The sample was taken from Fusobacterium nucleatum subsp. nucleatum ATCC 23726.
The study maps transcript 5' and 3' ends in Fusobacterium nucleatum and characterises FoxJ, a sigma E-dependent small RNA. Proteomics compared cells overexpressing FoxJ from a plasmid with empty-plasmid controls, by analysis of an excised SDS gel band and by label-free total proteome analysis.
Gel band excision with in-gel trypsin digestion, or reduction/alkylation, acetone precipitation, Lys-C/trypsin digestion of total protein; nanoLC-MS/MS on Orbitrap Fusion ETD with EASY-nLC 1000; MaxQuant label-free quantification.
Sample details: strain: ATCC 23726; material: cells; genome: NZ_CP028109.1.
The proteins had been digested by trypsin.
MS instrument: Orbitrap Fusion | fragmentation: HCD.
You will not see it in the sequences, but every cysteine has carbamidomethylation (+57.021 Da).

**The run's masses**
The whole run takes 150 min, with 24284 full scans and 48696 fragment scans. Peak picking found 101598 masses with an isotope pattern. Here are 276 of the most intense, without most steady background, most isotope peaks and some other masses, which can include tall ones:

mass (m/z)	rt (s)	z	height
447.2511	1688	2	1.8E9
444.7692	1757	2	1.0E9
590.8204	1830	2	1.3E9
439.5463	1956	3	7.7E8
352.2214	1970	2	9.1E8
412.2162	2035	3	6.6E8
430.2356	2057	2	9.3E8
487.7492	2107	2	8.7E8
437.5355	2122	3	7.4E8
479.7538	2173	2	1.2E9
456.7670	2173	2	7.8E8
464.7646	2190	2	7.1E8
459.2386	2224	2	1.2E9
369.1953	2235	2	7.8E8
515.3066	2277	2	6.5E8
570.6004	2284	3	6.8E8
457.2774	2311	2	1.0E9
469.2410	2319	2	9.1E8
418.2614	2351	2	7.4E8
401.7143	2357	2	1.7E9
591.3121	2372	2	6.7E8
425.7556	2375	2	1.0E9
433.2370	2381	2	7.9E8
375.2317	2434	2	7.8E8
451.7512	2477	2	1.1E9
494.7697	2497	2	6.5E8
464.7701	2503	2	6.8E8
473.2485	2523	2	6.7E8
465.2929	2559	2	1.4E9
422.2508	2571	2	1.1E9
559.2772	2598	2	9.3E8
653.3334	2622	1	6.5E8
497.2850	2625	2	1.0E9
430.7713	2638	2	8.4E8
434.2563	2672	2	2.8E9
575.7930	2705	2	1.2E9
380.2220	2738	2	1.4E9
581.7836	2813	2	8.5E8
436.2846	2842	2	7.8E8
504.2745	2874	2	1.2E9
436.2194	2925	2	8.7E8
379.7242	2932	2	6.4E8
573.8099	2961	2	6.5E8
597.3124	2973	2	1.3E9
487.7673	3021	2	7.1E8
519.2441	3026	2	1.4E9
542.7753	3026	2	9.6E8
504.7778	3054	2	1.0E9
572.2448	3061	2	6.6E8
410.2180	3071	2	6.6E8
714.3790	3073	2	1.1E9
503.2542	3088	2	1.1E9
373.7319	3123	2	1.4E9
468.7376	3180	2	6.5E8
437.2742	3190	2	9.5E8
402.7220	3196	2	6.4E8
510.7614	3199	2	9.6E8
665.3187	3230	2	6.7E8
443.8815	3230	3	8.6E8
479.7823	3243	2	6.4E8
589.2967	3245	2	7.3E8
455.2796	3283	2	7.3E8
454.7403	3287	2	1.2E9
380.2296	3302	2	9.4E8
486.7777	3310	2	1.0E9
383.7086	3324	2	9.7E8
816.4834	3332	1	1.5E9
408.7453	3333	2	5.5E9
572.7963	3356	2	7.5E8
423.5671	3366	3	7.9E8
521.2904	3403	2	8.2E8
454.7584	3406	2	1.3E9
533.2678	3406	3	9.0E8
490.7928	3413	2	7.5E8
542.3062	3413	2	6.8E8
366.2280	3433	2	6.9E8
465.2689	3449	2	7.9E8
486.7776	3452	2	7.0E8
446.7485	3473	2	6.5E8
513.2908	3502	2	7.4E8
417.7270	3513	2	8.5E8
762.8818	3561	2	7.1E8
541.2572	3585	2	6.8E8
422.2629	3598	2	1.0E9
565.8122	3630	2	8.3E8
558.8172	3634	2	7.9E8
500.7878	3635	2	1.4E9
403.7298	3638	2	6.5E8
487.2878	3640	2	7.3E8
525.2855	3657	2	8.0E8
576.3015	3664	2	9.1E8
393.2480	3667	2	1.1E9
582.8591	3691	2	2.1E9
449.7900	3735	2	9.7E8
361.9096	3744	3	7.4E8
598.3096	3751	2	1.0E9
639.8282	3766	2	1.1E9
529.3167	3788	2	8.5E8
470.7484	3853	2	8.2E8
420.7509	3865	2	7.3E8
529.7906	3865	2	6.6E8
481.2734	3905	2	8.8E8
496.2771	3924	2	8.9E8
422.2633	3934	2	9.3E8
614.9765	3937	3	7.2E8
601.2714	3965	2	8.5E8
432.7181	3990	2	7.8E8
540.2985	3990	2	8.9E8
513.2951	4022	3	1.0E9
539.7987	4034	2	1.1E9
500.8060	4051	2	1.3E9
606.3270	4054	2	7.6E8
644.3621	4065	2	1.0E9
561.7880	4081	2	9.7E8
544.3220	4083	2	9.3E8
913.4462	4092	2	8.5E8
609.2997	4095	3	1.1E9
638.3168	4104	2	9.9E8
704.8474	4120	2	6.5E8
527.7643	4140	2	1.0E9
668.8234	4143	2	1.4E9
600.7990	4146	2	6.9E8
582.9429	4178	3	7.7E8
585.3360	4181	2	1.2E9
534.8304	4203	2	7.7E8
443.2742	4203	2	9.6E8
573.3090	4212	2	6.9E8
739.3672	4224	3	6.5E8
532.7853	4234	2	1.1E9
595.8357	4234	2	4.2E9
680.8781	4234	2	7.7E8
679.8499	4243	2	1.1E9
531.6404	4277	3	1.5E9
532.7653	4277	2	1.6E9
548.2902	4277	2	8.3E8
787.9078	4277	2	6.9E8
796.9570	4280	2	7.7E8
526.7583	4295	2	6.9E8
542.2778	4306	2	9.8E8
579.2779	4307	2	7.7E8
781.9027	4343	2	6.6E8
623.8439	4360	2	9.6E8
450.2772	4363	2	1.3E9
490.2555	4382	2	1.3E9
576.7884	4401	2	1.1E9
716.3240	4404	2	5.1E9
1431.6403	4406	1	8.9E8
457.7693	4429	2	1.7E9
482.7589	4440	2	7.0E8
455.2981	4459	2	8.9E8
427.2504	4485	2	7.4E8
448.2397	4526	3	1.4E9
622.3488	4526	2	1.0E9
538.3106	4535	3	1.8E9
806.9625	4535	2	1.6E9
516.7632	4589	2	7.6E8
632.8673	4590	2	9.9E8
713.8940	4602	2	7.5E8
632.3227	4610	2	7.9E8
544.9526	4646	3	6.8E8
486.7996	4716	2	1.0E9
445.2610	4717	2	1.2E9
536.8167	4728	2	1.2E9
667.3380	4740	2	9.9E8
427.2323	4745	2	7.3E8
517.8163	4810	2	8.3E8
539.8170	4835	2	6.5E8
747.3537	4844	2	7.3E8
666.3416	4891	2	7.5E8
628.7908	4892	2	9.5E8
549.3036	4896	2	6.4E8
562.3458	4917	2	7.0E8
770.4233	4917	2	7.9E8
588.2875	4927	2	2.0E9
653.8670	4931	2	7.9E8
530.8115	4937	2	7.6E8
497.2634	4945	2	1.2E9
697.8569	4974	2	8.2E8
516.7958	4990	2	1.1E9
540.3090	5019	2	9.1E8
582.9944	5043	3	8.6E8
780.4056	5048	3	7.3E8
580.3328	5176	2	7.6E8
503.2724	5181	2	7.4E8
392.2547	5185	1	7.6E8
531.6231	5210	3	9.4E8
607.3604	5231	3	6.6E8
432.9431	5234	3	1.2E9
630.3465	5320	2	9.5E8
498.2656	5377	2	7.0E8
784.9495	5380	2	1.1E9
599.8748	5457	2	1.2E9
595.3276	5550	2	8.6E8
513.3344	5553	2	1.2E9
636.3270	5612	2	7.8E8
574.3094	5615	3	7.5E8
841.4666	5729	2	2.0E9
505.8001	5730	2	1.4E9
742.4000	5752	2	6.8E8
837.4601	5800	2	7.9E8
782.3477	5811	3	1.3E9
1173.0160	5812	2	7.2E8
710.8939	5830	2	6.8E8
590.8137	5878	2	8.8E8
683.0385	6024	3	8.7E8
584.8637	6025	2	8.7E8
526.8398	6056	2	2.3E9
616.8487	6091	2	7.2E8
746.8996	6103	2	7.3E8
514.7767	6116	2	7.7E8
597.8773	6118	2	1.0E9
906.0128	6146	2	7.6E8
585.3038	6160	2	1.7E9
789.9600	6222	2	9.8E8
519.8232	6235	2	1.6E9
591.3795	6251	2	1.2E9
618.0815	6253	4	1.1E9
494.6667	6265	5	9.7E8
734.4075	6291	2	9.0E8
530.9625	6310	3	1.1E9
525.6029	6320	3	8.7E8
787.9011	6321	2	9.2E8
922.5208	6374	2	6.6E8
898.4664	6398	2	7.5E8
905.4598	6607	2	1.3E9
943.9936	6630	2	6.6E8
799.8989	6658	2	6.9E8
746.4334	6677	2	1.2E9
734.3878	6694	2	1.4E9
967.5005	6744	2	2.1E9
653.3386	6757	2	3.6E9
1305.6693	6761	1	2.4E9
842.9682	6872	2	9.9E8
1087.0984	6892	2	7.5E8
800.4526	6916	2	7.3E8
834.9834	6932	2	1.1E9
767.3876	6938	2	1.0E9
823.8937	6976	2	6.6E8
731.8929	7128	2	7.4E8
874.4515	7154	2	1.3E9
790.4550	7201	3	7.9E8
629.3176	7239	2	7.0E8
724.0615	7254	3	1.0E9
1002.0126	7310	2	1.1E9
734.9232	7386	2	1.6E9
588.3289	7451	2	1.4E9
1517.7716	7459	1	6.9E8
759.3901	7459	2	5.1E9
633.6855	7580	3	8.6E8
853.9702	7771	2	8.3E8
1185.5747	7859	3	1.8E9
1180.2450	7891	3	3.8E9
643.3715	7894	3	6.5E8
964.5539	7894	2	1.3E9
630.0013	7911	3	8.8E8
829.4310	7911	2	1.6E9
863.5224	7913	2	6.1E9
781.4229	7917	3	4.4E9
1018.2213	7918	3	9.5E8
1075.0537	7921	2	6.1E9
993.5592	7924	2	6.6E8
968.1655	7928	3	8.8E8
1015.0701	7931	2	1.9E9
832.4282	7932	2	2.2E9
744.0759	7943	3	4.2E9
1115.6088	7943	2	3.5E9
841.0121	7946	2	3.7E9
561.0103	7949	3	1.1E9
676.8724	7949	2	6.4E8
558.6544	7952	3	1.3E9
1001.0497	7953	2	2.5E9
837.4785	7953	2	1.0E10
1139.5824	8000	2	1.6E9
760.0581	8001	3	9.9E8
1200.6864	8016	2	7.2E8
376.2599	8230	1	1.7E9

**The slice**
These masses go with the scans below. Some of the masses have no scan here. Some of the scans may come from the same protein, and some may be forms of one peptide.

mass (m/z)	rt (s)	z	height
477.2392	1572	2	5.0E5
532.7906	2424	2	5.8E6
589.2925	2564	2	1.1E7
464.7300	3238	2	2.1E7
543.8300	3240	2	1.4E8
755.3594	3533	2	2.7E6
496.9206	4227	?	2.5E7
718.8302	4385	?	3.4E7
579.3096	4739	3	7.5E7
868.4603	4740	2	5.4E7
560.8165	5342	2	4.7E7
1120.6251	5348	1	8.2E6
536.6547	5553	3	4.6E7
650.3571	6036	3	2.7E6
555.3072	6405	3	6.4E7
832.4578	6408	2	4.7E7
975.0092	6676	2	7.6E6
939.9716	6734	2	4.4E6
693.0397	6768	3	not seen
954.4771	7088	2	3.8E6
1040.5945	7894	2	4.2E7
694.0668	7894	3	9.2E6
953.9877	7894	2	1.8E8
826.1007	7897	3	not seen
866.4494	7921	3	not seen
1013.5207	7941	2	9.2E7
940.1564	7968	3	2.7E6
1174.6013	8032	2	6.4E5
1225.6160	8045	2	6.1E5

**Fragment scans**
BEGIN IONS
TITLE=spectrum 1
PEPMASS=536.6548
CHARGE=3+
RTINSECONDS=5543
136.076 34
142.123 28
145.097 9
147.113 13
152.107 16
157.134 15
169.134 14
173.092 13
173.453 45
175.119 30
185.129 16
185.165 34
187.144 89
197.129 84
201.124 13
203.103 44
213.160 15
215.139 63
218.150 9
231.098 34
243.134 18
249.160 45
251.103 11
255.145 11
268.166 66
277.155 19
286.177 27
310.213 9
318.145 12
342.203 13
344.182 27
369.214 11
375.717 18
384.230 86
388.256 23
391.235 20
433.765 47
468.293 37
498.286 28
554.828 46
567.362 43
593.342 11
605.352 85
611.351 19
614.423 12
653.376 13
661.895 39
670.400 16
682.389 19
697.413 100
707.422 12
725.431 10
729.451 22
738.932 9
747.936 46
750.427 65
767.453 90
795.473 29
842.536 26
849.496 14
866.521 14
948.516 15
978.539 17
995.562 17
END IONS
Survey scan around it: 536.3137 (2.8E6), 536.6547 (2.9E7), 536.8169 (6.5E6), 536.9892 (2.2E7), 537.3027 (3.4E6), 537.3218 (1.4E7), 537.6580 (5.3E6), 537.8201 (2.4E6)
Peak identities: int. TA-CO at 145.097 | int. AL-CO at 157.134 | int. TA at 173.092 | y1 at 175.119 | int. AL at 185.129 | a2 at 187.144 | b2-H2O at 197.129 | b2 at 215.139 | int. IE at 243.134 | b3-H2O at 268.166 | b3 at 286.177 | int. IEV at 342.203 | int. TIE at 344.182 | y6-NH3^2 at 375.717 | y6^2 at 384.230 | y7^2 at 433.765 | y8^2 at 498.286 | y9^2 at 554.828 | int. PPLRE at 593.342 | y10^2 at 605.352 | y5-NH3 at 653.376 | y11^2 at 661.895 | y5 at 670.400 | y12^2 at 697.413 | y13-H2O^2 at 738.932 | y13^2 at 747.936 | y6-NH3 at 750.427 | y6 at 767.453 | y7-NH3 at 849.496 | y7 at 866.521 | y8-NH3 at 978.539 | y8 at 995.562
Proposed sequence: LTALTIEVPPLRER
Reliability: 0.99
Also possible: -

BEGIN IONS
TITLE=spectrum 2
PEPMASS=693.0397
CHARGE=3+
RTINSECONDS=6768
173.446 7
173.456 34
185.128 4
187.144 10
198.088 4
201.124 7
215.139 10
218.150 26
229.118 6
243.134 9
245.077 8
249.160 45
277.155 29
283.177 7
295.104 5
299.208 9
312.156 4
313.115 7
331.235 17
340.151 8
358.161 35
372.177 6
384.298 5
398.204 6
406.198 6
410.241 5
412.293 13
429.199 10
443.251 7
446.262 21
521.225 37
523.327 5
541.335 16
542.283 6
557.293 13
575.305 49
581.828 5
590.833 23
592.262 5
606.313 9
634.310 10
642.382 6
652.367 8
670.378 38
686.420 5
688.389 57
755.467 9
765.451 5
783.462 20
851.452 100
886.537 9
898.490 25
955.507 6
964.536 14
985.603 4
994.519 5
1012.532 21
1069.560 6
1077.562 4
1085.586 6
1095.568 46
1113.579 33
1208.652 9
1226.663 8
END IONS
Peak identities: int. IA at 185.128 | int. TI-CO at 187.144 | y2-NH3 at 201.124 | int. TI at 215.139 | y2 at 218.150 | int. ID at 229.118 | int. LE at 243.134 | int. ED at 245.077 | int. IY-CO at 249.160 | int. IY at 277.155 | b3 at 299.208 | y3 at 331.235 | int. EID-H2O at 340.151 | int. EID at 358.161 | int. LEE at 372.177 | a4 at 384.298 | int. YIE at 406.198 | b4 at 412.293 | int. EDIA at 429.199 | y4 at 446.262 | int. YIED at 521.225 | b5-H2O at 523.327 | b5 at 541.335 | b11^2 at 557.293 | y5 at 575.305 | a6 at 642.382 | b6-H2O at 652.367 | b6 at 670.378 | y6 at 688.389 | a7 at 755.467 | b7-H2O at 765.451 | b7 at 783.462 | y7 at 851.452 | b8 at 898.490 | b9 at 955.507 | y8 at 964.536 | b10-H2O at 994.519 | b10 at 1012.532 | a11 at 1085.586 | b11-H2O at 1095.568 | b11 at 1113.579 | b12-H2O at 1208.652 | b12 at 1226.663
Proposed sequence: KGLLEEIDGGTIYIEDIAK
Reliability: 0.99
Also possible: -

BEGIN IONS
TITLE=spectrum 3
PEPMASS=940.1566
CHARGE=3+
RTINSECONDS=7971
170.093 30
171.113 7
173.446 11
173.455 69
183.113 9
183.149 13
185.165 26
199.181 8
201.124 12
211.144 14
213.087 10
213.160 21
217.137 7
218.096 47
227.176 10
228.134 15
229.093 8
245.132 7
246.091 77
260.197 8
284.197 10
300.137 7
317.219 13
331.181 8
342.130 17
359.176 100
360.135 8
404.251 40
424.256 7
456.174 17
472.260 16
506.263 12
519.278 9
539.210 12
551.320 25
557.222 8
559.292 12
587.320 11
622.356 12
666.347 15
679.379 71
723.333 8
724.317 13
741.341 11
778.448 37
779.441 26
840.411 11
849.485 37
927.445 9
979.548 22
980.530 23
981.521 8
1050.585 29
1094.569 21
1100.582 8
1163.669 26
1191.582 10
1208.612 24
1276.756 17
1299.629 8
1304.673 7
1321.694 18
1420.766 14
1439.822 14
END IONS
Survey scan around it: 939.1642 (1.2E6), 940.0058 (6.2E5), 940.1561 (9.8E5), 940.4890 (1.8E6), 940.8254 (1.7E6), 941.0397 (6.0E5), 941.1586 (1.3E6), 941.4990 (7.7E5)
Peak identities: int. AV at 171.113 | int. LS-H2O at 183.113 | int. IL-CO at 199.181 | int. LS at 201.124 | int. PD at 213.087 | int. MI-CO at 217.137 | a2 at 218.096 | int. IL at 227.176 | int. LN at 228.134 | int. NN at 229.093 | int. MI at 245.132 | b2 at 246.091 | y2 at 260.197 | y3 at 317.219 | a3 at 331.181 | int. PDE at 342.130 | b3 at 359.176 | int. NNM at 360.135 | y4 at 404.251 | int. PDEN at 456.174 | b4 at 472.260 | y5 at 551.320 | int. PDENT at 557.222 | b5 at 559.292 | y6 at 622.356 | y7 at 679.379 | y8 at 778.448 | y9 at 849.485 | y10 at 980.530 | y11 at 1094.569 | y12-NH3 at 1191.582 | y12 at 1208.612 | b12 at 1299.629 | y13-NH3 at 1304.673 | y13 at 1321.694 | y14 at 1420.766
Proposed sequence: NMILSPDENTLAVVLNNMAVGAFSGIK
Reliability: 0.99
Also possible: -
Likely co-fragmented peptide: IVAGTYIIASILFDGSIK [z=2] - b2 at 213.160 | b3 at 284.197 | y5 at 519.278 | y6 at 666.347 | y9 at 979.548 | y10 at 1050.585 | y11 at 1163.669 | y12 at 1276.756 | y13 at 1439.822

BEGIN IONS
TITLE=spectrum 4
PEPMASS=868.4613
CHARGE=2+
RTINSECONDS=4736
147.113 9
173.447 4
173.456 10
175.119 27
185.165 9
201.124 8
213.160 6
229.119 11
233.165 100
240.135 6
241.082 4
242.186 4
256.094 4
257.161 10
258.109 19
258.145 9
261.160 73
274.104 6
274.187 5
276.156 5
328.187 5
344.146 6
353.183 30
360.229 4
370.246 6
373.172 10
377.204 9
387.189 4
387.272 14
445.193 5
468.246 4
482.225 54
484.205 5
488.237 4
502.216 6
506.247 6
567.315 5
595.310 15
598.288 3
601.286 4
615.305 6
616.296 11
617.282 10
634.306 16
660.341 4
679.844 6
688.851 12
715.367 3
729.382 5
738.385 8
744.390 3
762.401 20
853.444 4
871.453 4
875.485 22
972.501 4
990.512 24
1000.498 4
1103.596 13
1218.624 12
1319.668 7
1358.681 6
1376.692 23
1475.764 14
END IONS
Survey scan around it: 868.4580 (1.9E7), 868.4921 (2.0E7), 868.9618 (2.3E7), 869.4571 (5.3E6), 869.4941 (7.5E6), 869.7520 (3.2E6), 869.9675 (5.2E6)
Peak identities: y1 at 147.113 | int. LV-CO at 185.165 | int. DI-CO at 201.124 | int. LV at 213.160 | int. DI at 229.119 | a2 at 233.165 | int. LK at 242.186 | int. GTD-H2O at 256.094 | int. KQ at 257.161 | int. QE at 258.109 | y2-H2O at 258.145 | b2 at 261.160 | int. GTD at 274.104 | y2 at 276.156 | int. DID at 344.146 | b3 at 360.229 | int. LKQ at 370.246 | int. VGTD at 373.172 | y3 at 377.204 | int. GTDI at 387.189 | int. TDID at 445.193 | y4-H2O at 488.237 | y4 at 506.247 | y5-H2O at 616.296 | y5-NH3 at 617.282 | y5 at 634.306 | y11^2 at 660.341 | y12-H2O^2 at 679.844 | y12^2 at 688.851 | y13-H2O^2 at 729.382 | y13^2 at 738.385 | y6-H2O at 744.390 | y6 at 762.401 | y7 at 875.485 | y8-H2O at 972.501 | y8 at 990.512 | y9 at 1103.596 | y10 at 1218.624 | y11 at 1319.668 | y12-H2O at 1358.681 | y12 at 1376.692 | y13 at 1475.764
Proposed sequence: FLVGTDIDLKQETEK
Reliability: 0.99
Also possible: -

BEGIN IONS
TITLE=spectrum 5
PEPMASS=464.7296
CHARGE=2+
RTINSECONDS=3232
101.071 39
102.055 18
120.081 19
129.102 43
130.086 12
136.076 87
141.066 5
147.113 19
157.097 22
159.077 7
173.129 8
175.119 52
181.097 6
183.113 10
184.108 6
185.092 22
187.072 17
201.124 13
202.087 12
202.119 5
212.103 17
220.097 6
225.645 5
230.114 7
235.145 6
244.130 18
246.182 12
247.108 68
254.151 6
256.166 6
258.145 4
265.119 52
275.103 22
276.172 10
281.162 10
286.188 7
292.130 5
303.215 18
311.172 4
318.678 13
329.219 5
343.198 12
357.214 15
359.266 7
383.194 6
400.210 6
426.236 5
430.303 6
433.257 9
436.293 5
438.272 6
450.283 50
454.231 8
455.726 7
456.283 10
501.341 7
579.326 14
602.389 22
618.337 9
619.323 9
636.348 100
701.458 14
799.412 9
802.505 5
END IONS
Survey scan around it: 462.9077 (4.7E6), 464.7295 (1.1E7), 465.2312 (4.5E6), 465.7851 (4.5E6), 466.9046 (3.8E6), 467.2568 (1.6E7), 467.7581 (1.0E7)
Peak identities: a1 at 102.055 | imm. F at 120.081 | imm. Y at 136.076 | int. GE-CO at 159.077 | y1 at 175.119 | int. GE at 187.072 | a2 at 265.119 | b2-H2O at 275.103 | int. FK at 276.172 | y4-H2O^2 at 281.162 | y2-NH3 at 286.188 | y2 at 303.215 | y5^2 at 318.678 | y6^2 at 400.210 | y3-NH3 at 433.257 | y3 at 450.283 | prec-H2O^2 at 455.726 | y4 at 579.326 | y5-H2O at 618.337 | y5-NH3 at 619.323 | y5 at 636.348 | y6 at 799.412
Proposed sequence: EYGEFKR
Reliability: 0.99
Also possible: -

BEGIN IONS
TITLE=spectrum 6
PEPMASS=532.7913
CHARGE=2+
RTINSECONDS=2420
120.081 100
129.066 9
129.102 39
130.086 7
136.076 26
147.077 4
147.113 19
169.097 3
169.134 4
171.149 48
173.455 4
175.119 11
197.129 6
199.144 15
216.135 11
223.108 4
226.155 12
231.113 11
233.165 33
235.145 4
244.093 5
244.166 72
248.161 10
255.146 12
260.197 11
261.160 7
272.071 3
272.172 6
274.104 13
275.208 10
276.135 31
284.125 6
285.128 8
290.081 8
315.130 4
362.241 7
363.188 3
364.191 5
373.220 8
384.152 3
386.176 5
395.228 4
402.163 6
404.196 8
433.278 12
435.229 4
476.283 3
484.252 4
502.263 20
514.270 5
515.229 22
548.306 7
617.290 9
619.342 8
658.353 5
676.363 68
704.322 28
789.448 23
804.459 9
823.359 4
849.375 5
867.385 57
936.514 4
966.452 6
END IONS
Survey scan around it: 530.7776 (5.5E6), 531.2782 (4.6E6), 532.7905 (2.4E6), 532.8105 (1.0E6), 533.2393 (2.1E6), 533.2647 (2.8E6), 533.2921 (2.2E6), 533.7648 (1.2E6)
Peak identities: imm. F at 120.081 | b2 at 129.066 | y1-H2O at 129.102 | y1-NH3 at 130.086 | y1 at 147.113 | int. GAN(deam) at 244.093 | int. N(deam)AS at 274.104 | y2 at 275.208 | b3 at 276.135 | int. GAN(deam)A at 315.130 | y3 at 362.241 | y8^2 at 395.228 | y4 at 433.278 | y5 at 548.306 | y6 at 619.342 | y7-H2O at 658.353 | y7 at 676.363 | y8 at 789.448 | y9 at 936.514
Proposed sequence: GAFLGAN(deam)ASKK
Reliability: 0.99
Also possible: -

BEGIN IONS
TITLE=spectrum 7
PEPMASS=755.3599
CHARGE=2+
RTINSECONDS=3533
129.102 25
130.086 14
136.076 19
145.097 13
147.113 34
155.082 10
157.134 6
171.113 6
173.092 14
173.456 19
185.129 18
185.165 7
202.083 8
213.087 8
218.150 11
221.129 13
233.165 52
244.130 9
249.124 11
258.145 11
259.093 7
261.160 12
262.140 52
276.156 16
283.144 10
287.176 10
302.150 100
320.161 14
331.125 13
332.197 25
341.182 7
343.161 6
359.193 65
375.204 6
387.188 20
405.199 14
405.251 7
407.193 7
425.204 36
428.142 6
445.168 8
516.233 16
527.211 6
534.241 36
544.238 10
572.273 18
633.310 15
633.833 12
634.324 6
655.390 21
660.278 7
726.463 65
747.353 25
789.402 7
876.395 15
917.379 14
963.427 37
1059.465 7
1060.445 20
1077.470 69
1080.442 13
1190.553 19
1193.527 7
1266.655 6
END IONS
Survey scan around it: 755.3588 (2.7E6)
Peak identities: y1-H2O at 129.102 | y1-NH3 at 130.086 | a2 at 145.097 | y1 at 147.113 | b2-H2O at 155.082 | b2 at 173.092 | int. NS at 202.083 | int. TF-CO at 221.129 | int. FI-CO at 233.165 | int. TF at 249.124 | y2-H2O at 258.145 | int. EE at 259.093 | int. FI at 261.160 | y2 at 276.156 | b3-H2O at 302.150 | b3 at 320.161 | int. NSE at 331.125 | int. ENV at 343.161 | int. FIN at 375.204 | y3-H2O at 387.188 | y3 at 405.199 | int. NSEN at 445.168 | y4-H2O at 516.233 | y4 at 534.241 | y5 at 633.310 | b6 at 634.324 | y6 at 747.353 | y7 at 876.395 | y8 at 963.427 | y9-H2O at 1059.465 | y9-NH3 at 1060.445 | y9 at 1077.470 | y10 at 1190.553
Proposed sequence: ATFINSENVEEEK
Reliability: 0.99
Also possible: -

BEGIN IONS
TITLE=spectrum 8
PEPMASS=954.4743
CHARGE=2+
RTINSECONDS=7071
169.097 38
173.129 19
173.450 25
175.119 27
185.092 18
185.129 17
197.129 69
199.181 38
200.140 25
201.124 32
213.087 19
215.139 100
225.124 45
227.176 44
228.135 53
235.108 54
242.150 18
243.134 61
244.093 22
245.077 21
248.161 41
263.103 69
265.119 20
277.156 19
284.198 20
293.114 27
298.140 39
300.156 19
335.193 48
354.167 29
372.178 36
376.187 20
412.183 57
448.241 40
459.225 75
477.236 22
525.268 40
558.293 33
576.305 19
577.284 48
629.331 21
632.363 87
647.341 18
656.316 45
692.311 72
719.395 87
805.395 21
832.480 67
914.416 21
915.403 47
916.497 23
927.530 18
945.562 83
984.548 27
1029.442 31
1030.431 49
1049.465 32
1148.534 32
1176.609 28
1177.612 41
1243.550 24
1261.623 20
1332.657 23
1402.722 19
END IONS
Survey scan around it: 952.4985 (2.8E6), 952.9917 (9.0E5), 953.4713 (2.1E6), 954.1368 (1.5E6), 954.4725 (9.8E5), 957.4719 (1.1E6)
Peak identities: a2 at 235.108 | y2 at 248.161 | b2 at 263.103 | int. VAL at 284.198 | b3 at 376.187 | y4 at 448.241 | b4-H2O at 459.225 | b4 at 477.236 | b5-H2O at 558.293 | b5 at 576.305 | y5 at 577.284 | b6-H2O at 629.331 | b6 at 647.341 | y6 at 692.311 | y7 at 805.395 | y9 at 1049.465 | y10 at 1148.534 | y11 at 1261.623 | y12 at 1332.657
Proposed sequence: DFITVALVDEIN(deam)EAETK
Reliability: 0.99
Also possible: -

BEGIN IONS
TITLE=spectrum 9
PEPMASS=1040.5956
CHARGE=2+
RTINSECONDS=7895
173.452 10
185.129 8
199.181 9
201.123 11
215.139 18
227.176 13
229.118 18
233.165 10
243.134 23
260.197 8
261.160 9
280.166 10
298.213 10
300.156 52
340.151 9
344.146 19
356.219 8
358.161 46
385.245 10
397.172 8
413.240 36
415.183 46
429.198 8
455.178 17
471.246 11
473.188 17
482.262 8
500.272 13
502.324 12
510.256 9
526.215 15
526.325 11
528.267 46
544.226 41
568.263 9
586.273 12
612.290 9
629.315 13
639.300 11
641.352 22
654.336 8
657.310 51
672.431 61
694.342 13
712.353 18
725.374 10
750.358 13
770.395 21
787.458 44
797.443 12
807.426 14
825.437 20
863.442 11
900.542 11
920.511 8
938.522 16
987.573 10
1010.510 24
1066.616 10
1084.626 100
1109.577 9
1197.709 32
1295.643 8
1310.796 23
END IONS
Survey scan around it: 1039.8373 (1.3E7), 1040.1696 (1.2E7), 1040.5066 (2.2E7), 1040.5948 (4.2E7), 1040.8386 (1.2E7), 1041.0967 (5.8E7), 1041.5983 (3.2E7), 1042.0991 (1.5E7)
Peak identities: int. AI at 185.129 | int. II-CO at 199.181 | int. SL at 201.123 | a2 at 215.139 | int. II at 227.176 | int. DL at 229.118 | b2 at 243.134 | y2 at 260.197 | int. AII at 298.213 | int. LDA at 300.156 | b3-H2O at 340.151 | int. DLD at 344.146 | int. LEL at 356.219 | b3 at 358.161 | int. LDAI at 413.240 | int. DLDA at 415.183 | b4 at 471.246 | int. EDLD at 473.188 | y4 at 502.324 | b5-H2O at 568.263 | b5 at 586.273 | a6 at 629.315 | b6-H2O at 639.300 | b6 at 657.310 | y6 at 672.431 | b7 at 770.395 | y7 at 787.458 | y8 at 900.542 | y9 at 987.573 | y10-H2O at 1066.616 | y10 at 1084.626 | y11 at 1197.709 | y12 at 1310.796
Proposed sequence: IEDLDAIILPSLN(deam)GLELIK
Reliability: 0.99
Also possible: -

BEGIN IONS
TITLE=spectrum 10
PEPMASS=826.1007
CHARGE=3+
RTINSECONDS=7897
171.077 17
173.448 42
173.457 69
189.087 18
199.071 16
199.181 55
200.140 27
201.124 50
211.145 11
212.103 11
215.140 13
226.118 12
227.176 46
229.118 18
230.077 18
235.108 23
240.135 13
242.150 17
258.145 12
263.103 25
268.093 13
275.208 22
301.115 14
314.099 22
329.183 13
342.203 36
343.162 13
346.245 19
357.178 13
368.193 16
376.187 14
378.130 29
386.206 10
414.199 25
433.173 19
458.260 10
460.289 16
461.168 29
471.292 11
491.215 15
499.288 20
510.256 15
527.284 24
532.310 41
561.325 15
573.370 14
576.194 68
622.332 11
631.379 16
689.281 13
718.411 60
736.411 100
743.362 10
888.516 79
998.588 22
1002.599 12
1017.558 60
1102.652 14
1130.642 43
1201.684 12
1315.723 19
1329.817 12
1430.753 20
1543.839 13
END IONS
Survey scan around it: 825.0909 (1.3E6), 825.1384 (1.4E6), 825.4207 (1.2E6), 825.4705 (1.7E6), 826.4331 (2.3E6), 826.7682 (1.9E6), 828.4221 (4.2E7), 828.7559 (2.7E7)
Peak identities: a2 at 189.087 | b2-H2O at 199.071 | y5-NH3^2 at 258.145 | y2 at 275.208 | int. DNA at 301.115 | b3-H2O at 314.099 | int. EAK at 329.183 | int. DLI at 342.203 | int. LDN at 343.162 | y3 at 346.245 | int. VGEA at 357.178 | int. FDL at 376.187 | int. DFD at 378.130 | int. GEAK at 386.206 | int. LDNA at 414.199 | y4-NH3 at 458.260 | b4-H2O at 461.168 | int. DFDL at 491.215 | y5 at 532.310 | b5-H2O at 576.194 | y6 at 631.379 | b6-H2O at 689.281 | y7 at 718.411 | y9 at 888.516 | y10 at 1017.558 | y11 at 1130.642 | y12 at 1201.684 | y13 at 1315.723 | y14 at 1430.753 | y15 at 1543.839
Proposed sequence: ESDFDLILLDNALEGISVGEAKK
Reliability: 0.99
Also possible: -

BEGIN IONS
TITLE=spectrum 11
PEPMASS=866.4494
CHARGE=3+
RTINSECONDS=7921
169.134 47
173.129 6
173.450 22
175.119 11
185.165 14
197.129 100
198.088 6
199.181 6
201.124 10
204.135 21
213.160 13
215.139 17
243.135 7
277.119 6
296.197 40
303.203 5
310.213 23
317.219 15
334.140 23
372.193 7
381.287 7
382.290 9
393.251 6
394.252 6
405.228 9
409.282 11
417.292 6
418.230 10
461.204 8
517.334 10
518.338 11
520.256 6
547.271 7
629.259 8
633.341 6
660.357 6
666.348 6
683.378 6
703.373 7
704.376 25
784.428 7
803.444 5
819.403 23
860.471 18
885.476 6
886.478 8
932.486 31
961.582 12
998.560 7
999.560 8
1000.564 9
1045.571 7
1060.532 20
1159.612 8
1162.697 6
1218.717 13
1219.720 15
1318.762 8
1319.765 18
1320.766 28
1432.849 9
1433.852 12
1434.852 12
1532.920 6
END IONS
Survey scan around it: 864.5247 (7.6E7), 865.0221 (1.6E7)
Peak identities: y1 at 175.119 | a2 at 215.139 | b2 at 243.135 | y3 at 405.228 | y4 at 520.256 | y5 at 633.341 | y6 at 704.376 | y7 at 819.403 | y8 at 932.486 | y9 at 1045.571 | y10 at 1159.612
Proposed sequence: ELAEKYEVITFNNLLDAIDMVR with an M+1 precursor
Reliability: 0.85
Also possible: -

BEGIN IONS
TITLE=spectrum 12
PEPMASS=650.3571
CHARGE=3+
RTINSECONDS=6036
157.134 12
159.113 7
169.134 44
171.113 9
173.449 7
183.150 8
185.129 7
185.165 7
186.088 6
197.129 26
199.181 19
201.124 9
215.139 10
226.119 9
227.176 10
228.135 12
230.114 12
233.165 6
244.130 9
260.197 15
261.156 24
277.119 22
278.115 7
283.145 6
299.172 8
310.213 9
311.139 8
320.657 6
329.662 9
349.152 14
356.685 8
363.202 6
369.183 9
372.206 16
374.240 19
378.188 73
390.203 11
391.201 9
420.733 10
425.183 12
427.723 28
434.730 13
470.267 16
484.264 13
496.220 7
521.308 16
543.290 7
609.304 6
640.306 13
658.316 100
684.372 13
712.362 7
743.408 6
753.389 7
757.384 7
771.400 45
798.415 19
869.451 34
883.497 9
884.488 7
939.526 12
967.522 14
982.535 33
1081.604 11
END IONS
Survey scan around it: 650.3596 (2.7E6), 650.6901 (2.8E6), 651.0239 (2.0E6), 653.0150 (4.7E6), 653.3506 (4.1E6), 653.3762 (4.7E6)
Peak identities: int. LA-CO at 157.134 | int. PV-CO at 169.134 | int. LA at 185.129 | int. AN at 186.088 | int. PV at 197.129 | int. LN at 228.135 | y2-NH3 at 244.130 | y2 at 261.156 | int. NY at 278.115 | int. YF-CO at 283.145 | int. LAN at 299.172 | int. IPV at 310.213 | int. YF at 311.139 | b5-H2O^2 at 320.657 | b5^2 at 329.662 | int. ANY at 349.152 | y3 at 374.240 | y6-NH3^2 at 391.201 | int. NYF at 425.183 | b7^2 at 434.730 | b8^2 at 484.264 | int. ANYF at 496.220 | y4 at 521.308 | b4 at 543.290 | b5-H2O at 640.306 | b5 at 658.316 | y5 at 684.372 | a6 at 743.408 | b6-H2O at 753.389 | b6 at 771.400 | y6 at 798.415 | y7 at 869.451 | a8 at 939.526 | b8 at 967.522 | y8 at 982.535 | y9 at 1081.604
Proposed sequence: ERKEDIPVLANYFLNK
Reliability: 0.99
Also possible: -

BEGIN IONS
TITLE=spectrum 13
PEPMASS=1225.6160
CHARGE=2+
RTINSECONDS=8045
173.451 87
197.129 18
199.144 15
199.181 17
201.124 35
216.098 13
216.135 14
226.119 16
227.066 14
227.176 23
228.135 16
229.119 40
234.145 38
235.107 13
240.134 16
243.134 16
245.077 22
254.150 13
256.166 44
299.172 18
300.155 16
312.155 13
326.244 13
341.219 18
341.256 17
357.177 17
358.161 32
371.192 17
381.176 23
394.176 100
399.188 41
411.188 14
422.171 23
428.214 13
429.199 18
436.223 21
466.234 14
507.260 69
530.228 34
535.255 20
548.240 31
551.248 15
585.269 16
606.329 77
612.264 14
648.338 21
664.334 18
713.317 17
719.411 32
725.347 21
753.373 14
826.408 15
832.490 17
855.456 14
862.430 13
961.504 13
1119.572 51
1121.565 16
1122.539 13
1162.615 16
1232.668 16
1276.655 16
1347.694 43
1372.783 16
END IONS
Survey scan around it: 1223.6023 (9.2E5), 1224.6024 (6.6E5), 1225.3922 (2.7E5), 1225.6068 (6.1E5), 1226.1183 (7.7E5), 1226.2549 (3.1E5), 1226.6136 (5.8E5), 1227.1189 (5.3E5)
Peak identities: a2 at 201.124 | y2-H2O at 216.135 | b2 at 229.119 | y2 at 234.145 | int. AIA at 256.166 | int. IAN at 299.172 | int. LIV at 326.244 | int. NLI at 341.219 | int. ENL at 357.177 | y3 at 394.176 | b4-H2O at 399.188 | y4 at 507.260 | b5-H2O at 530.228 | b5 at 548.240 | y5 at 606.329 | y6 at 719.411 | y7 at 832.490 | y10 at 1162.615 | y11 at 1276.655 | y12 at 1347.694
Proposed sequence: DLSTMIEEAIANSENLIVICSK
Reliability: 0.99
Also possible: -

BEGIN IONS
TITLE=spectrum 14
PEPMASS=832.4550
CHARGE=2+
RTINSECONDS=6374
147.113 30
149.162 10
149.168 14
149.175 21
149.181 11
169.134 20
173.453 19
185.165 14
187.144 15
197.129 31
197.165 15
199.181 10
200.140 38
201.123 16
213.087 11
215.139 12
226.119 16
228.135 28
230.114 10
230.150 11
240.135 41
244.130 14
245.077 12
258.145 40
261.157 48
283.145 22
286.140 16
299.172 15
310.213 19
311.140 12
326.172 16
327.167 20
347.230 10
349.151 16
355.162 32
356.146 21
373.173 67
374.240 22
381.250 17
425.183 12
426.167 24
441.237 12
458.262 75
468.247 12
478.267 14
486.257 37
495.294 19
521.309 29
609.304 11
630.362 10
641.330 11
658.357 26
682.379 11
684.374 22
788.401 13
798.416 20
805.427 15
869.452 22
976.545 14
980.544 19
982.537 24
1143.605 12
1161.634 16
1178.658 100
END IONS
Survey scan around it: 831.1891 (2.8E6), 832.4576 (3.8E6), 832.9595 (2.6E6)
Relative to scan 12, the neutral mass is about 285.15 Da lighter. Shared peaks include scan 12's y2, y3, y4, y5, y6, y7 and y8. Moved by the same mass: that scan's b5 to 373.173 (b3 here), b6 to 486.257 (b4 here), b8 to 682.379 (b6 here).
Peak identities: y1 at 147.113 | int. PV-CO at 169.134 | int. PV at 197.129 | int. LN-CO at 200.140 | int. LN at 228.135 | a2 at 230.150 | b2-H2O at 240.135 | y2-NH3 at 244.130 | int. ED at 245.077 | b2 at 258.145 | y2 at 261.157 | int. YF-CO at 283.145 | int. LAN at 299.172 | int. IPV at 310.213 | int. YF at 311.140 | int. DIP at 326.172 | int. ANY at 349.151 | b3-H2O at 355.162 | b3-NH3 at 356.146 | b3 at 373.173 | y3 at 374.240 | int. PVLA at 381.250 | int. NYF at 425.183 | a4 at 458.262 | b4-H2O at 468.247 | b4 at 486.257 | int. PVLAN at 495.294 | y4 at 521.309 | int. PVLANY at 658.357 | b6 at 682.379 | y5 at 684.374 | y6 at 798.416 | y7 at 869.452 | b9 at 980.544 | y8 at 982.537 | b10 at 1143.605 | y10-NH3 at 1161.634 | y10 at 1178.658
Proposed sequence: KEDIPVLANYFLNK
Reliability: 0.99
Also possible: -

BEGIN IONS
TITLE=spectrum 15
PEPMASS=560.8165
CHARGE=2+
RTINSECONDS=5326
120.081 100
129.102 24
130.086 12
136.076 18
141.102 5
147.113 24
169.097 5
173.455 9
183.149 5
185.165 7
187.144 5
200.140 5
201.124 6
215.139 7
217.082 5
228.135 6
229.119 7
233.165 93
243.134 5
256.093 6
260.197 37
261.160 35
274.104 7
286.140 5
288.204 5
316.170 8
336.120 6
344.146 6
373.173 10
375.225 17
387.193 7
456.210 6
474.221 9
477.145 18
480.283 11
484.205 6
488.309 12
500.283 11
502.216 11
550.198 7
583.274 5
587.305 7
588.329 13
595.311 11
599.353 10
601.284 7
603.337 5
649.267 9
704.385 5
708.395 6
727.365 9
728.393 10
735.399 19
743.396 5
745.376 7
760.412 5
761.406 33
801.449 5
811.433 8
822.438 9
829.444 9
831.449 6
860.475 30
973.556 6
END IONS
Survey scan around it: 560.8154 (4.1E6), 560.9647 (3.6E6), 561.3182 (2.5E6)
Relative to scan 4, this peptide measures about 615.29 Da lighter. The peaks in common include that scan's b2 and y1. Moved by the same mass: that scan's y7 to 260.197 (y2 here), y8 to 375.225 (y3 here), y9 to 488.309 (y4 here), y10 to 603.337 (y5 here), y11 to 704.385 (y6 here).
Peak identities: imm. F at 120.081 | y1-H2O at 129.102 | y1-NH3 at 130.086 | y1 at 147.113 | int. DI-CO at 201.124 | int. TD at 217.082 | int. DI at 229.119 | a2 at 233.165 | int. GTD-H2O at 256.093 | y2 at 260.197 | b2 at 261.160 | int. GTD at 274.104 | int. DID at 344.146 | int. VGTD at 373.173 | y3 at 375.225 | y4 at 488.309 | b5-H2O at 500.283 | y5 at 603.337 | y6 at 704.385 | b7-H2O at 728.393 | y7-H2O at 743.396 | y7 at 761.406 | y8 at 860.475 | y9 at 973.556
Proposed sequence: FLVGTDIDLK
Reliability: 0.99
Also possible: -
Likely co-fragmented peptide: RTEIVETIFGMRPK [z=3] - y5 at 588.329 | b5 at 599.353 | y6 at 735.399 | b7 at 829.444

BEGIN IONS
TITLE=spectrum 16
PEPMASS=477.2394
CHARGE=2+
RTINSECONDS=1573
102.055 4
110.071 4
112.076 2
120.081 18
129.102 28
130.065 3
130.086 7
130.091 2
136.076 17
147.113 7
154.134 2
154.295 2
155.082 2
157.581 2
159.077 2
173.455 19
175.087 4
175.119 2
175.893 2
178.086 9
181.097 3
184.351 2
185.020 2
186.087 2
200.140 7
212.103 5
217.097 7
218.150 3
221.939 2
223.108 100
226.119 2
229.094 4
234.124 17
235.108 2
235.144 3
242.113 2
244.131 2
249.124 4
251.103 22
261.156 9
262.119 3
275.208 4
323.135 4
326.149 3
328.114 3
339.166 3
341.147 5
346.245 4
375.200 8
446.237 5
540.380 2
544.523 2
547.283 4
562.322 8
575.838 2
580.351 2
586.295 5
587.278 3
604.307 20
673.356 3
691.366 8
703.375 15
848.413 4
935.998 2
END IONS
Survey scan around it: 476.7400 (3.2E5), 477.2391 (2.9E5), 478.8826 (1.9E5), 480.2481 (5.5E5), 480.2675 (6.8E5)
Peak identities: y1-H2O at 129.102 | y1-NH3 at 130.086 | imm. Y at 136.076 | y1 at 147.113 | int. GT at 159.077 | int. AN at 186.087 | a2 at 223.108 | int. NN at 229.094 | y2-NH3 at 244.131 | b2 at 251.103 | y2 at 261.156 | y3 at 375.200 | y4 at 446.237 | y5 at 547.283 | y6-H2O at 586.295 | y6-NH3 at 587.278 | y6 at 604.307 | y7 at 703.375
Proposed sequence: SYVGTANNK
Reliability: 0.99
Also possible: -

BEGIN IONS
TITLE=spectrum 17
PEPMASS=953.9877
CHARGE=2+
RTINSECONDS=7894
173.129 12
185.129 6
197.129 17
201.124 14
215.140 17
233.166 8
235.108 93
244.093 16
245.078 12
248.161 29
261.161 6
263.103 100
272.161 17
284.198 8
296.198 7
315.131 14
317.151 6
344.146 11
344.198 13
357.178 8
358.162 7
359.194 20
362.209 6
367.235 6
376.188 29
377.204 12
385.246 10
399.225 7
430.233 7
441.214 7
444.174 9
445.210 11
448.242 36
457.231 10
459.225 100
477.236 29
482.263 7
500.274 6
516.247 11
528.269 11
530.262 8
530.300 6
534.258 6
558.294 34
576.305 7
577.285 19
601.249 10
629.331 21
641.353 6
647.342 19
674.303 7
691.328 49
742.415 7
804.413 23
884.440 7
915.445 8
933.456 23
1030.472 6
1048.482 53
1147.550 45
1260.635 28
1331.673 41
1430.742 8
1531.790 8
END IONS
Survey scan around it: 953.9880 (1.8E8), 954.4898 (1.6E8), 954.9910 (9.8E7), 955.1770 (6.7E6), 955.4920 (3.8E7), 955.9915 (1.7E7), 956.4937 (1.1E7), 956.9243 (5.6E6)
Relative to scan 8, this peptide measures about 0.97 Da lighter. The peaks in common include scan 8's b2, b3, b4, b5, b6, y2, y4 and y5. Shifted by that mass: that scan's y6 to 691.328, y7 to 804.413, y9 to 1048.482, y10 to 1147.550, y11 to 1260.635.
Peak identities: int. TV-CO at 173.129 | int. AL at 185.129 | int. IT-H2O at 197.129 | int. TV at 201.124 | int. IT at 215.140 | int. FI-CO at 233.166 | a2 at 235.108 | int. NE at 244.093 | int. DE at 245.078 | y2 at 248.161 | int. FI at 261.161 | b2 at 263.103 | int. TVA at 272.161 | int. VAL at 284.198 | int. NEA at 315.131 | int. VDE at 344.146 | int. FIT-H2O at 344.198 | int. EIN at 357.178 | int. DEI at 358.162 | y3-H2O at 359.194 | int. FIT at 362.209 | b3 at 376.188 | y3 at 377.204 | int. ITVA at 385.246 | int. ALVD at 399.225 | y4-H2O at 430.233 | int. NEAE at 444.174 | y4 at 448.242 | int. LVDE at 457.231 | b4-H2O at 459.225 | b4 at 477.236 | b5-H2O at 558.294 | b5 at 576.305 | y5 at 577.285 | b6-H2O at 629.331 | b6 at 647.342 | y6-NH3 at 674.303 | y6 at 691.328 | b7-H2O at 742.415 | y7 at 804.413 | y8-H2O at 915.445 | y8 at 933.456 | y9-H2O at 1030.472 | y9 at 1048.482 | y10 at 1147.550 | y11 at 1260.635 | y12 at 1331.673 | y13 at 1430.742 | y14 at 1531.790
Proposed sequence: DFITVALVDEINEAETK
Reliability: 0.99
Also possible: -

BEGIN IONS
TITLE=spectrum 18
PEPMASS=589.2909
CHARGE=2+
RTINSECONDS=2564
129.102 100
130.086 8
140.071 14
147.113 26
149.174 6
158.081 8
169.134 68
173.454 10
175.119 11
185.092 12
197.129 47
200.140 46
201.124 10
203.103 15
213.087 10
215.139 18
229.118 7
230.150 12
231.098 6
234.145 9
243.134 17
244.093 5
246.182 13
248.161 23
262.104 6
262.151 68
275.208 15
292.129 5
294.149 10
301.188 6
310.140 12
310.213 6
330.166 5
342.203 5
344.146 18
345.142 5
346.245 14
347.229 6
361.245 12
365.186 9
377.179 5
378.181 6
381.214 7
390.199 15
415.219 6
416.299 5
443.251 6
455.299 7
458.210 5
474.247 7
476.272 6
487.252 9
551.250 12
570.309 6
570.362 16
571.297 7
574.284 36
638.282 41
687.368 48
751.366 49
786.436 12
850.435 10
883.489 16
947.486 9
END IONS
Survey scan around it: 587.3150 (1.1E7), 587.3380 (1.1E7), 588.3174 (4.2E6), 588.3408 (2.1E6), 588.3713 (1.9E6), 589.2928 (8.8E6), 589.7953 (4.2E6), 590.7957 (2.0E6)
Peak identities: y1-H2O at 129.102 | y1-NH3 at 130.086 | y1 at 147.113 | a2 at 203.103 | b2-H2O at 213.087 | y2-CH4SO at 230.150 | b2 at 231.098 | y2 at 294.149 | y3-CH4SO at 301.188 | b3-H2O at 310.140 | int. PVI at 310.213 | int. SGEA at 345.142 | y3 at 365.186 | y9^2 at 474.247 | y5-CH4SO at 487.252 | y5 at 551.250 | y6-CH4SO at 574.284 | y6 at 638.282 | y7-CH4SO at 687.368 | y7 at 751.366 | y8-CH4SO at 786.436 | y8 at 850.435 | y9-CH4SO at 883.489 | y9 at 947.486
Proposed sequence: ETPVISGEAM(ox)K
Reliability: 0.99
Also possible: -

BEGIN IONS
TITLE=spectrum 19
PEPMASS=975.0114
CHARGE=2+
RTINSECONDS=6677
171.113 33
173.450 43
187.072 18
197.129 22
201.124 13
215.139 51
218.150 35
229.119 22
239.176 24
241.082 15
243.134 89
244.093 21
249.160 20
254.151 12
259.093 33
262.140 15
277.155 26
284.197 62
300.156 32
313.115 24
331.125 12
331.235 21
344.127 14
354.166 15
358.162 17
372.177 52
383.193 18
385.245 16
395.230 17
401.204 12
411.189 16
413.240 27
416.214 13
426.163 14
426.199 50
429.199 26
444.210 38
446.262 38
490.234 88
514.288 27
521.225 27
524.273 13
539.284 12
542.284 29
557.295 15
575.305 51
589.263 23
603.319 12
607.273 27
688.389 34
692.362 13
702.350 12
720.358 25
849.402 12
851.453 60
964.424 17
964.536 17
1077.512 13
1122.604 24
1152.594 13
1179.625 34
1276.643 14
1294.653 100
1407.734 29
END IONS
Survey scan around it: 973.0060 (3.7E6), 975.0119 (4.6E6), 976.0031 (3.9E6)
Relative to scan 2, the neutral mass is about 128.09 Da lighter. The peaks in common include that scan's y2, y3, y4, y5, y6, y7 and y8. Shifted by that mass: scan 2's b4 to 284.197 (b3 here), b5 to 413.240 (b4 here), b6 to 542.284 (b5 here).
Peak identities: b2 at 171.113 | y2-NH3 at 201.124 | y2 at 218.150 | b3 at 284.197 | int. DIA at 300.156 | int. DGGT at 331.125 | y3 at 331.235 | int. LEE-H2O at 354.166 | int. EID at 358.162 | int. LEE at 372.177 | a4 at 385.245 | b4-H2O at 395.230 | b4 at 413.240 | int. EDIA at 429.199 | y4 at 446.262 | a5 at 514.288 | int. YIED at 521.225 | b5-H2O at 524.273 | b5 at 542.284 | y5-H2O at 557.295 | y5 at 575.305 | y6 at 688.389 | y7 at 851.453 | y8 at 964.536 | y10 at 1122.604 | y11 at 1179.625 | y12-H2O at 1276.643 | y12 at 1294.653 | y13 at 1407.734
Proposed sequence: GLLEEIDGGTIYIEDIAK
Reliability: 0.99
Also possible: -

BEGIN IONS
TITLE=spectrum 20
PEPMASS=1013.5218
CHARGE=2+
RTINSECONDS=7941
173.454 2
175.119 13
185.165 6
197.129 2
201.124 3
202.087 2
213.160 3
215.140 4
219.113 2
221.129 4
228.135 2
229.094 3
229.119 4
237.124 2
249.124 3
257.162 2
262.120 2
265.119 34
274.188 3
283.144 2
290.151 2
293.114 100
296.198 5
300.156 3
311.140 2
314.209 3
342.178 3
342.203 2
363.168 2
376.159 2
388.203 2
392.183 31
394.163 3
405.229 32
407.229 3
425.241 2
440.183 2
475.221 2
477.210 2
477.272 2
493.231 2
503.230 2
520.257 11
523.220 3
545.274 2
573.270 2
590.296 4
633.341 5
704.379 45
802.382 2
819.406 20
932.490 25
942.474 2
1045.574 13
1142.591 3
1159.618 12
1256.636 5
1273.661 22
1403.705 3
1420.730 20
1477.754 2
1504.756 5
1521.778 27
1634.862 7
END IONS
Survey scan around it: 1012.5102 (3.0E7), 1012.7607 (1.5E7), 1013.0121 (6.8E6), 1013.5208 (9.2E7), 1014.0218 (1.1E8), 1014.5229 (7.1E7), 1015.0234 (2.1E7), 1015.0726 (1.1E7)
Peak identities: y1 at 175.119 | int. VI-CO at 185.165 | int. IT-H2O at 197.129 | int. EV-CO at 201.124 | int. VI at 213.160 | int. IT at 215.140 | int. TF-CO at 221.129 | int. NL at 228.135 | int. NN at 229.094 | int. EV at 229.119 | int. TF at 249.124 | y2-NH3 at 257.162 | int. FN at 262.120 | a2 at 265.119 | y2 at 274.188 | b2 at 293.114 | int. VIT-H2O at 296.198 | int. LDA at 300.156 | int. VIT at 314.209 | int. NNL at 342.178 | int. EVI at 342.203 | int. TFN at 363.168 | y3-NH3 at 388.203 | b3 at 392.183 | y3 at 405.229 | int. TFNN at 477.210 | y4-NH3 at 503.230 | y4 at 520.257 | y5 at 633.341 | y6 at 704.379 | y7-NH3 at 802.382 | y7 at 819.406 | y8 at 932.490 | y9 at 1045.574 | y10-NH3 at 1142.591 | y10 at 1159.618 | y11-NH3 at 1256.636 | y11 at 1273.661 | y12-NH3 at 1403.705 | y12 at 1420.730 | y13-NH3 at 1504.756 | y13 at 1521.778 | y14 at 1634.862
Proposed sequence: YEVITFNNLLDAIDMVR
Reliability: 0.99
Also possible: -

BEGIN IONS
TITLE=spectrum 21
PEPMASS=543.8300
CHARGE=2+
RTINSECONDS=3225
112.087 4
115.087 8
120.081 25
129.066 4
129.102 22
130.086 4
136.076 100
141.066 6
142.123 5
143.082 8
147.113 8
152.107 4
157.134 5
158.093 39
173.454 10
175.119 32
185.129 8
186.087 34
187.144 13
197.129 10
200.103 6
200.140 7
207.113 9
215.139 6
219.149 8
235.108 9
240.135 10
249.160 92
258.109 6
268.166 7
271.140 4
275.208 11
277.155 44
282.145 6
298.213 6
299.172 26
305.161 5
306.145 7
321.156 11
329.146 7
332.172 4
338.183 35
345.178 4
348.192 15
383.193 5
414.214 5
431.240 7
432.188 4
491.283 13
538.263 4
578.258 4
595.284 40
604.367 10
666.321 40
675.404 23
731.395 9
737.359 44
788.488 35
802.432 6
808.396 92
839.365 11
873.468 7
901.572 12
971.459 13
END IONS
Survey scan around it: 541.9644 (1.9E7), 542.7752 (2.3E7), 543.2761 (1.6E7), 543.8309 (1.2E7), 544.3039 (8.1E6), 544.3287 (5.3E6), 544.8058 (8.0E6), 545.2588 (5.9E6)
Peak identities: y1-H2O at 129.102 | y1-NH3 at 130.086 | y1 at 147.113 | a2 at 158.093 | b2 at 186.087 | y2 at 275.208 | b3-NH3 at 282.145 | int. AIL at 298.213 | b3 at 299.172 | int. SEK at 345.178 | y4 at 491.283 | y5 at 604.367 | y6 at 675.404 | y7 at 788.488 | y8 at 901.572
Proposed sequence: NAILAISEKK
Reliability: 0.99
Also possible: -
Likely co-fragmented peptide: LYAAAGAEYR [z=2] - y1 at 175.119 | b2 at 277.155 | y2 at 338.183 | b3 at 348.192 | y4 at 538.263 | y5 at 595.284 | y6 at 666.321 | y7 at 737.359 | y8 at 808.396 | y9 at 971.459

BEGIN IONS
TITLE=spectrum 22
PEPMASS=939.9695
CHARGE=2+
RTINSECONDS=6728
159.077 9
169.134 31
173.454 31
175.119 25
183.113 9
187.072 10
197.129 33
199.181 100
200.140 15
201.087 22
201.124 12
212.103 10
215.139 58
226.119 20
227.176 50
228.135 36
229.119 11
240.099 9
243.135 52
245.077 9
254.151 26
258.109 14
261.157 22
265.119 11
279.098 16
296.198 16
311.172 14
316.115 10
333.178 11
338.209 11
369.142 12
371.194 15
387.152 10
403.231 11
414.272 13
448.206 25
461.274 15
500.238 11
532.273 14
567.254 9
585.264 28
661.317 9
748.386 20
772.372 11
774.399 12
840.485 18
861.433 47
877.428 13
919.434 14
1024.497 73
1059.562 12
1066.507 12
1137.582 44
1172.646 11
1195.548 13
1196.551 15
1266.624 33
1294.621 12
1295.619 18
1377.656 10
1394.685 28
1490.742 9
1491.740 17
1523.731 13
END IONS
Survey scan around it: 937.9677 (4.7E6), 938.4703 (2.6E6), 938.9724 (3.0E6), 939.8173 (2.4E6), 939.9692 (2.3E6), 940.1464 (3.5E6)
Peak identities: y1 at 175.119 | a2 at 215.139 | b2 at 243.135 | b3-H2O at 338.209 | int. EQE-H2O at 369.142 | int. LEQ at 371.194 | int. EQE at 387.152 | y3 at 403.231 | int. LEQE at 500.238 | y4 at 532.273 | y5 at 661.317 | y6 at 774.399 | y7 at 861.433 | y8 at 1024.497 | y9 at 1137.582 | y10 at 1266.624 | y11-NH3 at 1377.656 | y11 at 1394.685 | y12 at 1523.731
Proposed sequence: EILEQEIYSLEEVER
Reliability: 0.99
Also possible: -

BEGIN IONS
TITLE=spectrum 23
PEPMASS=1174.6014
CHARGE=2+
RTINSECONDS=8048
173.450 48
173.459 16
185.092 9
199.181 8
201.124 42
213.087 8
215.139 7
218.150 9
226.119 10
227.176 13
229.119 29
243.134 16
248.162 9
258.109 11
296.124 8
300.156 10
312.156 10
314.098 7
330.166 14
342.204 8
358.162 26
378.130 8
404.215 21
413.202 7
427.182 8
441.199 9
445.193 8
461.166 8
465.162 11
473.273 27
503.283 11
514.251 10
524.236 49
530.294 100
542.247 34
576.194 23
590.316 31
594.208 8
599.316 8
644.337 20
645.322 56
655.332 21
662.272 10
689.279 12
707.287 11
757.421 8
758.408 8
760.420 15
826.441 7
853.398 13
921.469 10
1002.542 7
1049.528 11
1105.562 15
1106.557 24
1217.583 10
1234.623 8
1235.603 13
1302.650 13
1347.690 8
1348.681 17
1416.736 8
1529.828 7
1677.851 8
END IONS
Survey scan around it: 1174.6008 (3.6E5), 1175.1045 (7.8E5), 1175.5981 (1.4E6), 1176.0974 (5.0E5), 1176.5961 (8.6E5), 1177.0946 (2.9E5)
Against scan 10, this peptide measures about 128.09 Da lighter. Shifted by that mass: scan 10's y3 to 218.150 (y2 here), y5 to 404.215 (y4 here), y6 to 503.283 (y5 here), y7 to 590.316 (y6 here), y9 to 760.420 (y8 here).
Peak identities: y2-NH3 at 201.124 | y2 at 218.150 | int. GEA at 258.109 | int. LEG at 300.156 | b3-H2O at 314.098 | y3-NH3 at 330.166 | int. DLI at 342.204 | int. DFD at 378.130 | y4 at 404.215 | b4-H2O at 461.166 | int. SDFD at 465.162 | y5 at 503.283 | b5-H2O at 576.194 | y6 at 590.316 | b5 at 594.208 | b6-H2O at 689.279 | b6 at 707.287 | y8 at 760.420 | y10 at 1002.542 | y13 at 1302.650
Proposed sequence: ESDFDLILLDNALEGISVGEAK
Reliability: 0.90
Also possible: -

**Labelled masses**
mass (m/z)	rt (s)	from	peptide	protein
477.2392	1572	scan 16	SYVGTANNK	WD domain, G-beta repeat protein (D5RBL9)
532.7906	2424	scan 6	GAFLGAN(deam)ASKK	atoC
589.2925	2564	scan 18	ETPVISGEAM(ox)K	atoC
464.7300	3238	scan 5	EYGEFKR	atoC
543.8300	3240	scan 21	NAILAISEKK	atoC
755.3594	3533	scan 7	ATFINSENVEEEK	WD domain, G-beta repeat protein (D5RBL9)
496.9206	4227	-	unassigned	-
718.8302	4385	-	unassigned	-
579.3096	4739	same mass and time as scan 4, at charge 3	FLVGTDIDLKQETEK	atoC
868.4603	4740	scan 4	FLVGTDIDLKQETEK	atoC
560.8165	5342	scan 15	FLVGTDIDLK	atoC
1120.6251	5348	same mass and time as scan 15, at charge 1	FLVGTDIDLK	atoC
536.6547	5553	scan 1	LTALTIEVPPLRER	atoC
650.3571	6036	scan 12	ERKEDIPVLANYFLNK	atoC
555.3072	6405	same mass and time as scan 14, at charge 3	KEDIPVLANYFLNK	atoC
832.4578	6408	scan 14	KEDIPVLANYFLNK	atoC
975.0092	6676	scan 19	GLLEEIDGGTIYIEDIAK	atoC
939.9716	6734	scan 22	EILEQEIYSLEEVER	atoC
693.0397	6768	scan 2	KGLLEEIDGGTIYIEDIAK	atoC
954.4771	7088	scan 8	DFITVALVDEIN(deam)EAETK	atoC
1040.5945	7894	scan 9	IEDLDAIILPSLN(deam)GLELIK	atoC
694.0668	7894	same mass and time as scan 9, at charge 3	IEDLDAIILPSLN(deam)GLELIK	atoC
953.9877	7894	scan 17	DFITVALVDEINEAETK	atoC
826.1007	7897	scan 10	ESDFDLILLDNALEGISVGEAKK	atoC
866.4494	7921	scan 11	ELAEKYEVITFNNLLDAIDMVR with an M+1 precursor	atoC
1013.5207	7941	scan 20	YEVITFNNLLDAIDMVR	atoC
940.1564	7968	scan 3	NMILSPDENTLAVVLNNMAVGAFSGIK	WD domain, G-beta repeat protein (D5RBL9)
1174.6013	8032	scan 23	ESDFDLILLDNALEGISVGEAK	atoC
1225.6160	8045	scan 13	DLSTMIEEAIANSENLIVICSK	WD domain, G-beta repeat protein (D5RBL9)

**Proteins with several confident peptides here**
- Scans 1, 2, 4, 5, 6, 8, 9, 10, 11, 12, 14, 15, 17, 18, 19, 20, 21, 22 and 23: 18 peptides of Sigma-54 interaction domain protein (atoC, D5RBS7). These scans cover residues 3-12, 21-65, 73-89, 106-124, 217-245, 259-265, 278-292, 303-330, 338-348 and 407-421 of its 461 residues.
- Scans 3, 7, 13 and 16: 4 peptides of WD domain, G-beta repeat protein (HMPREF0397_0604, D5RBL9). These scans cover residues 75-96, 142-154, 389-397 and 608-634 of its 1018 residues.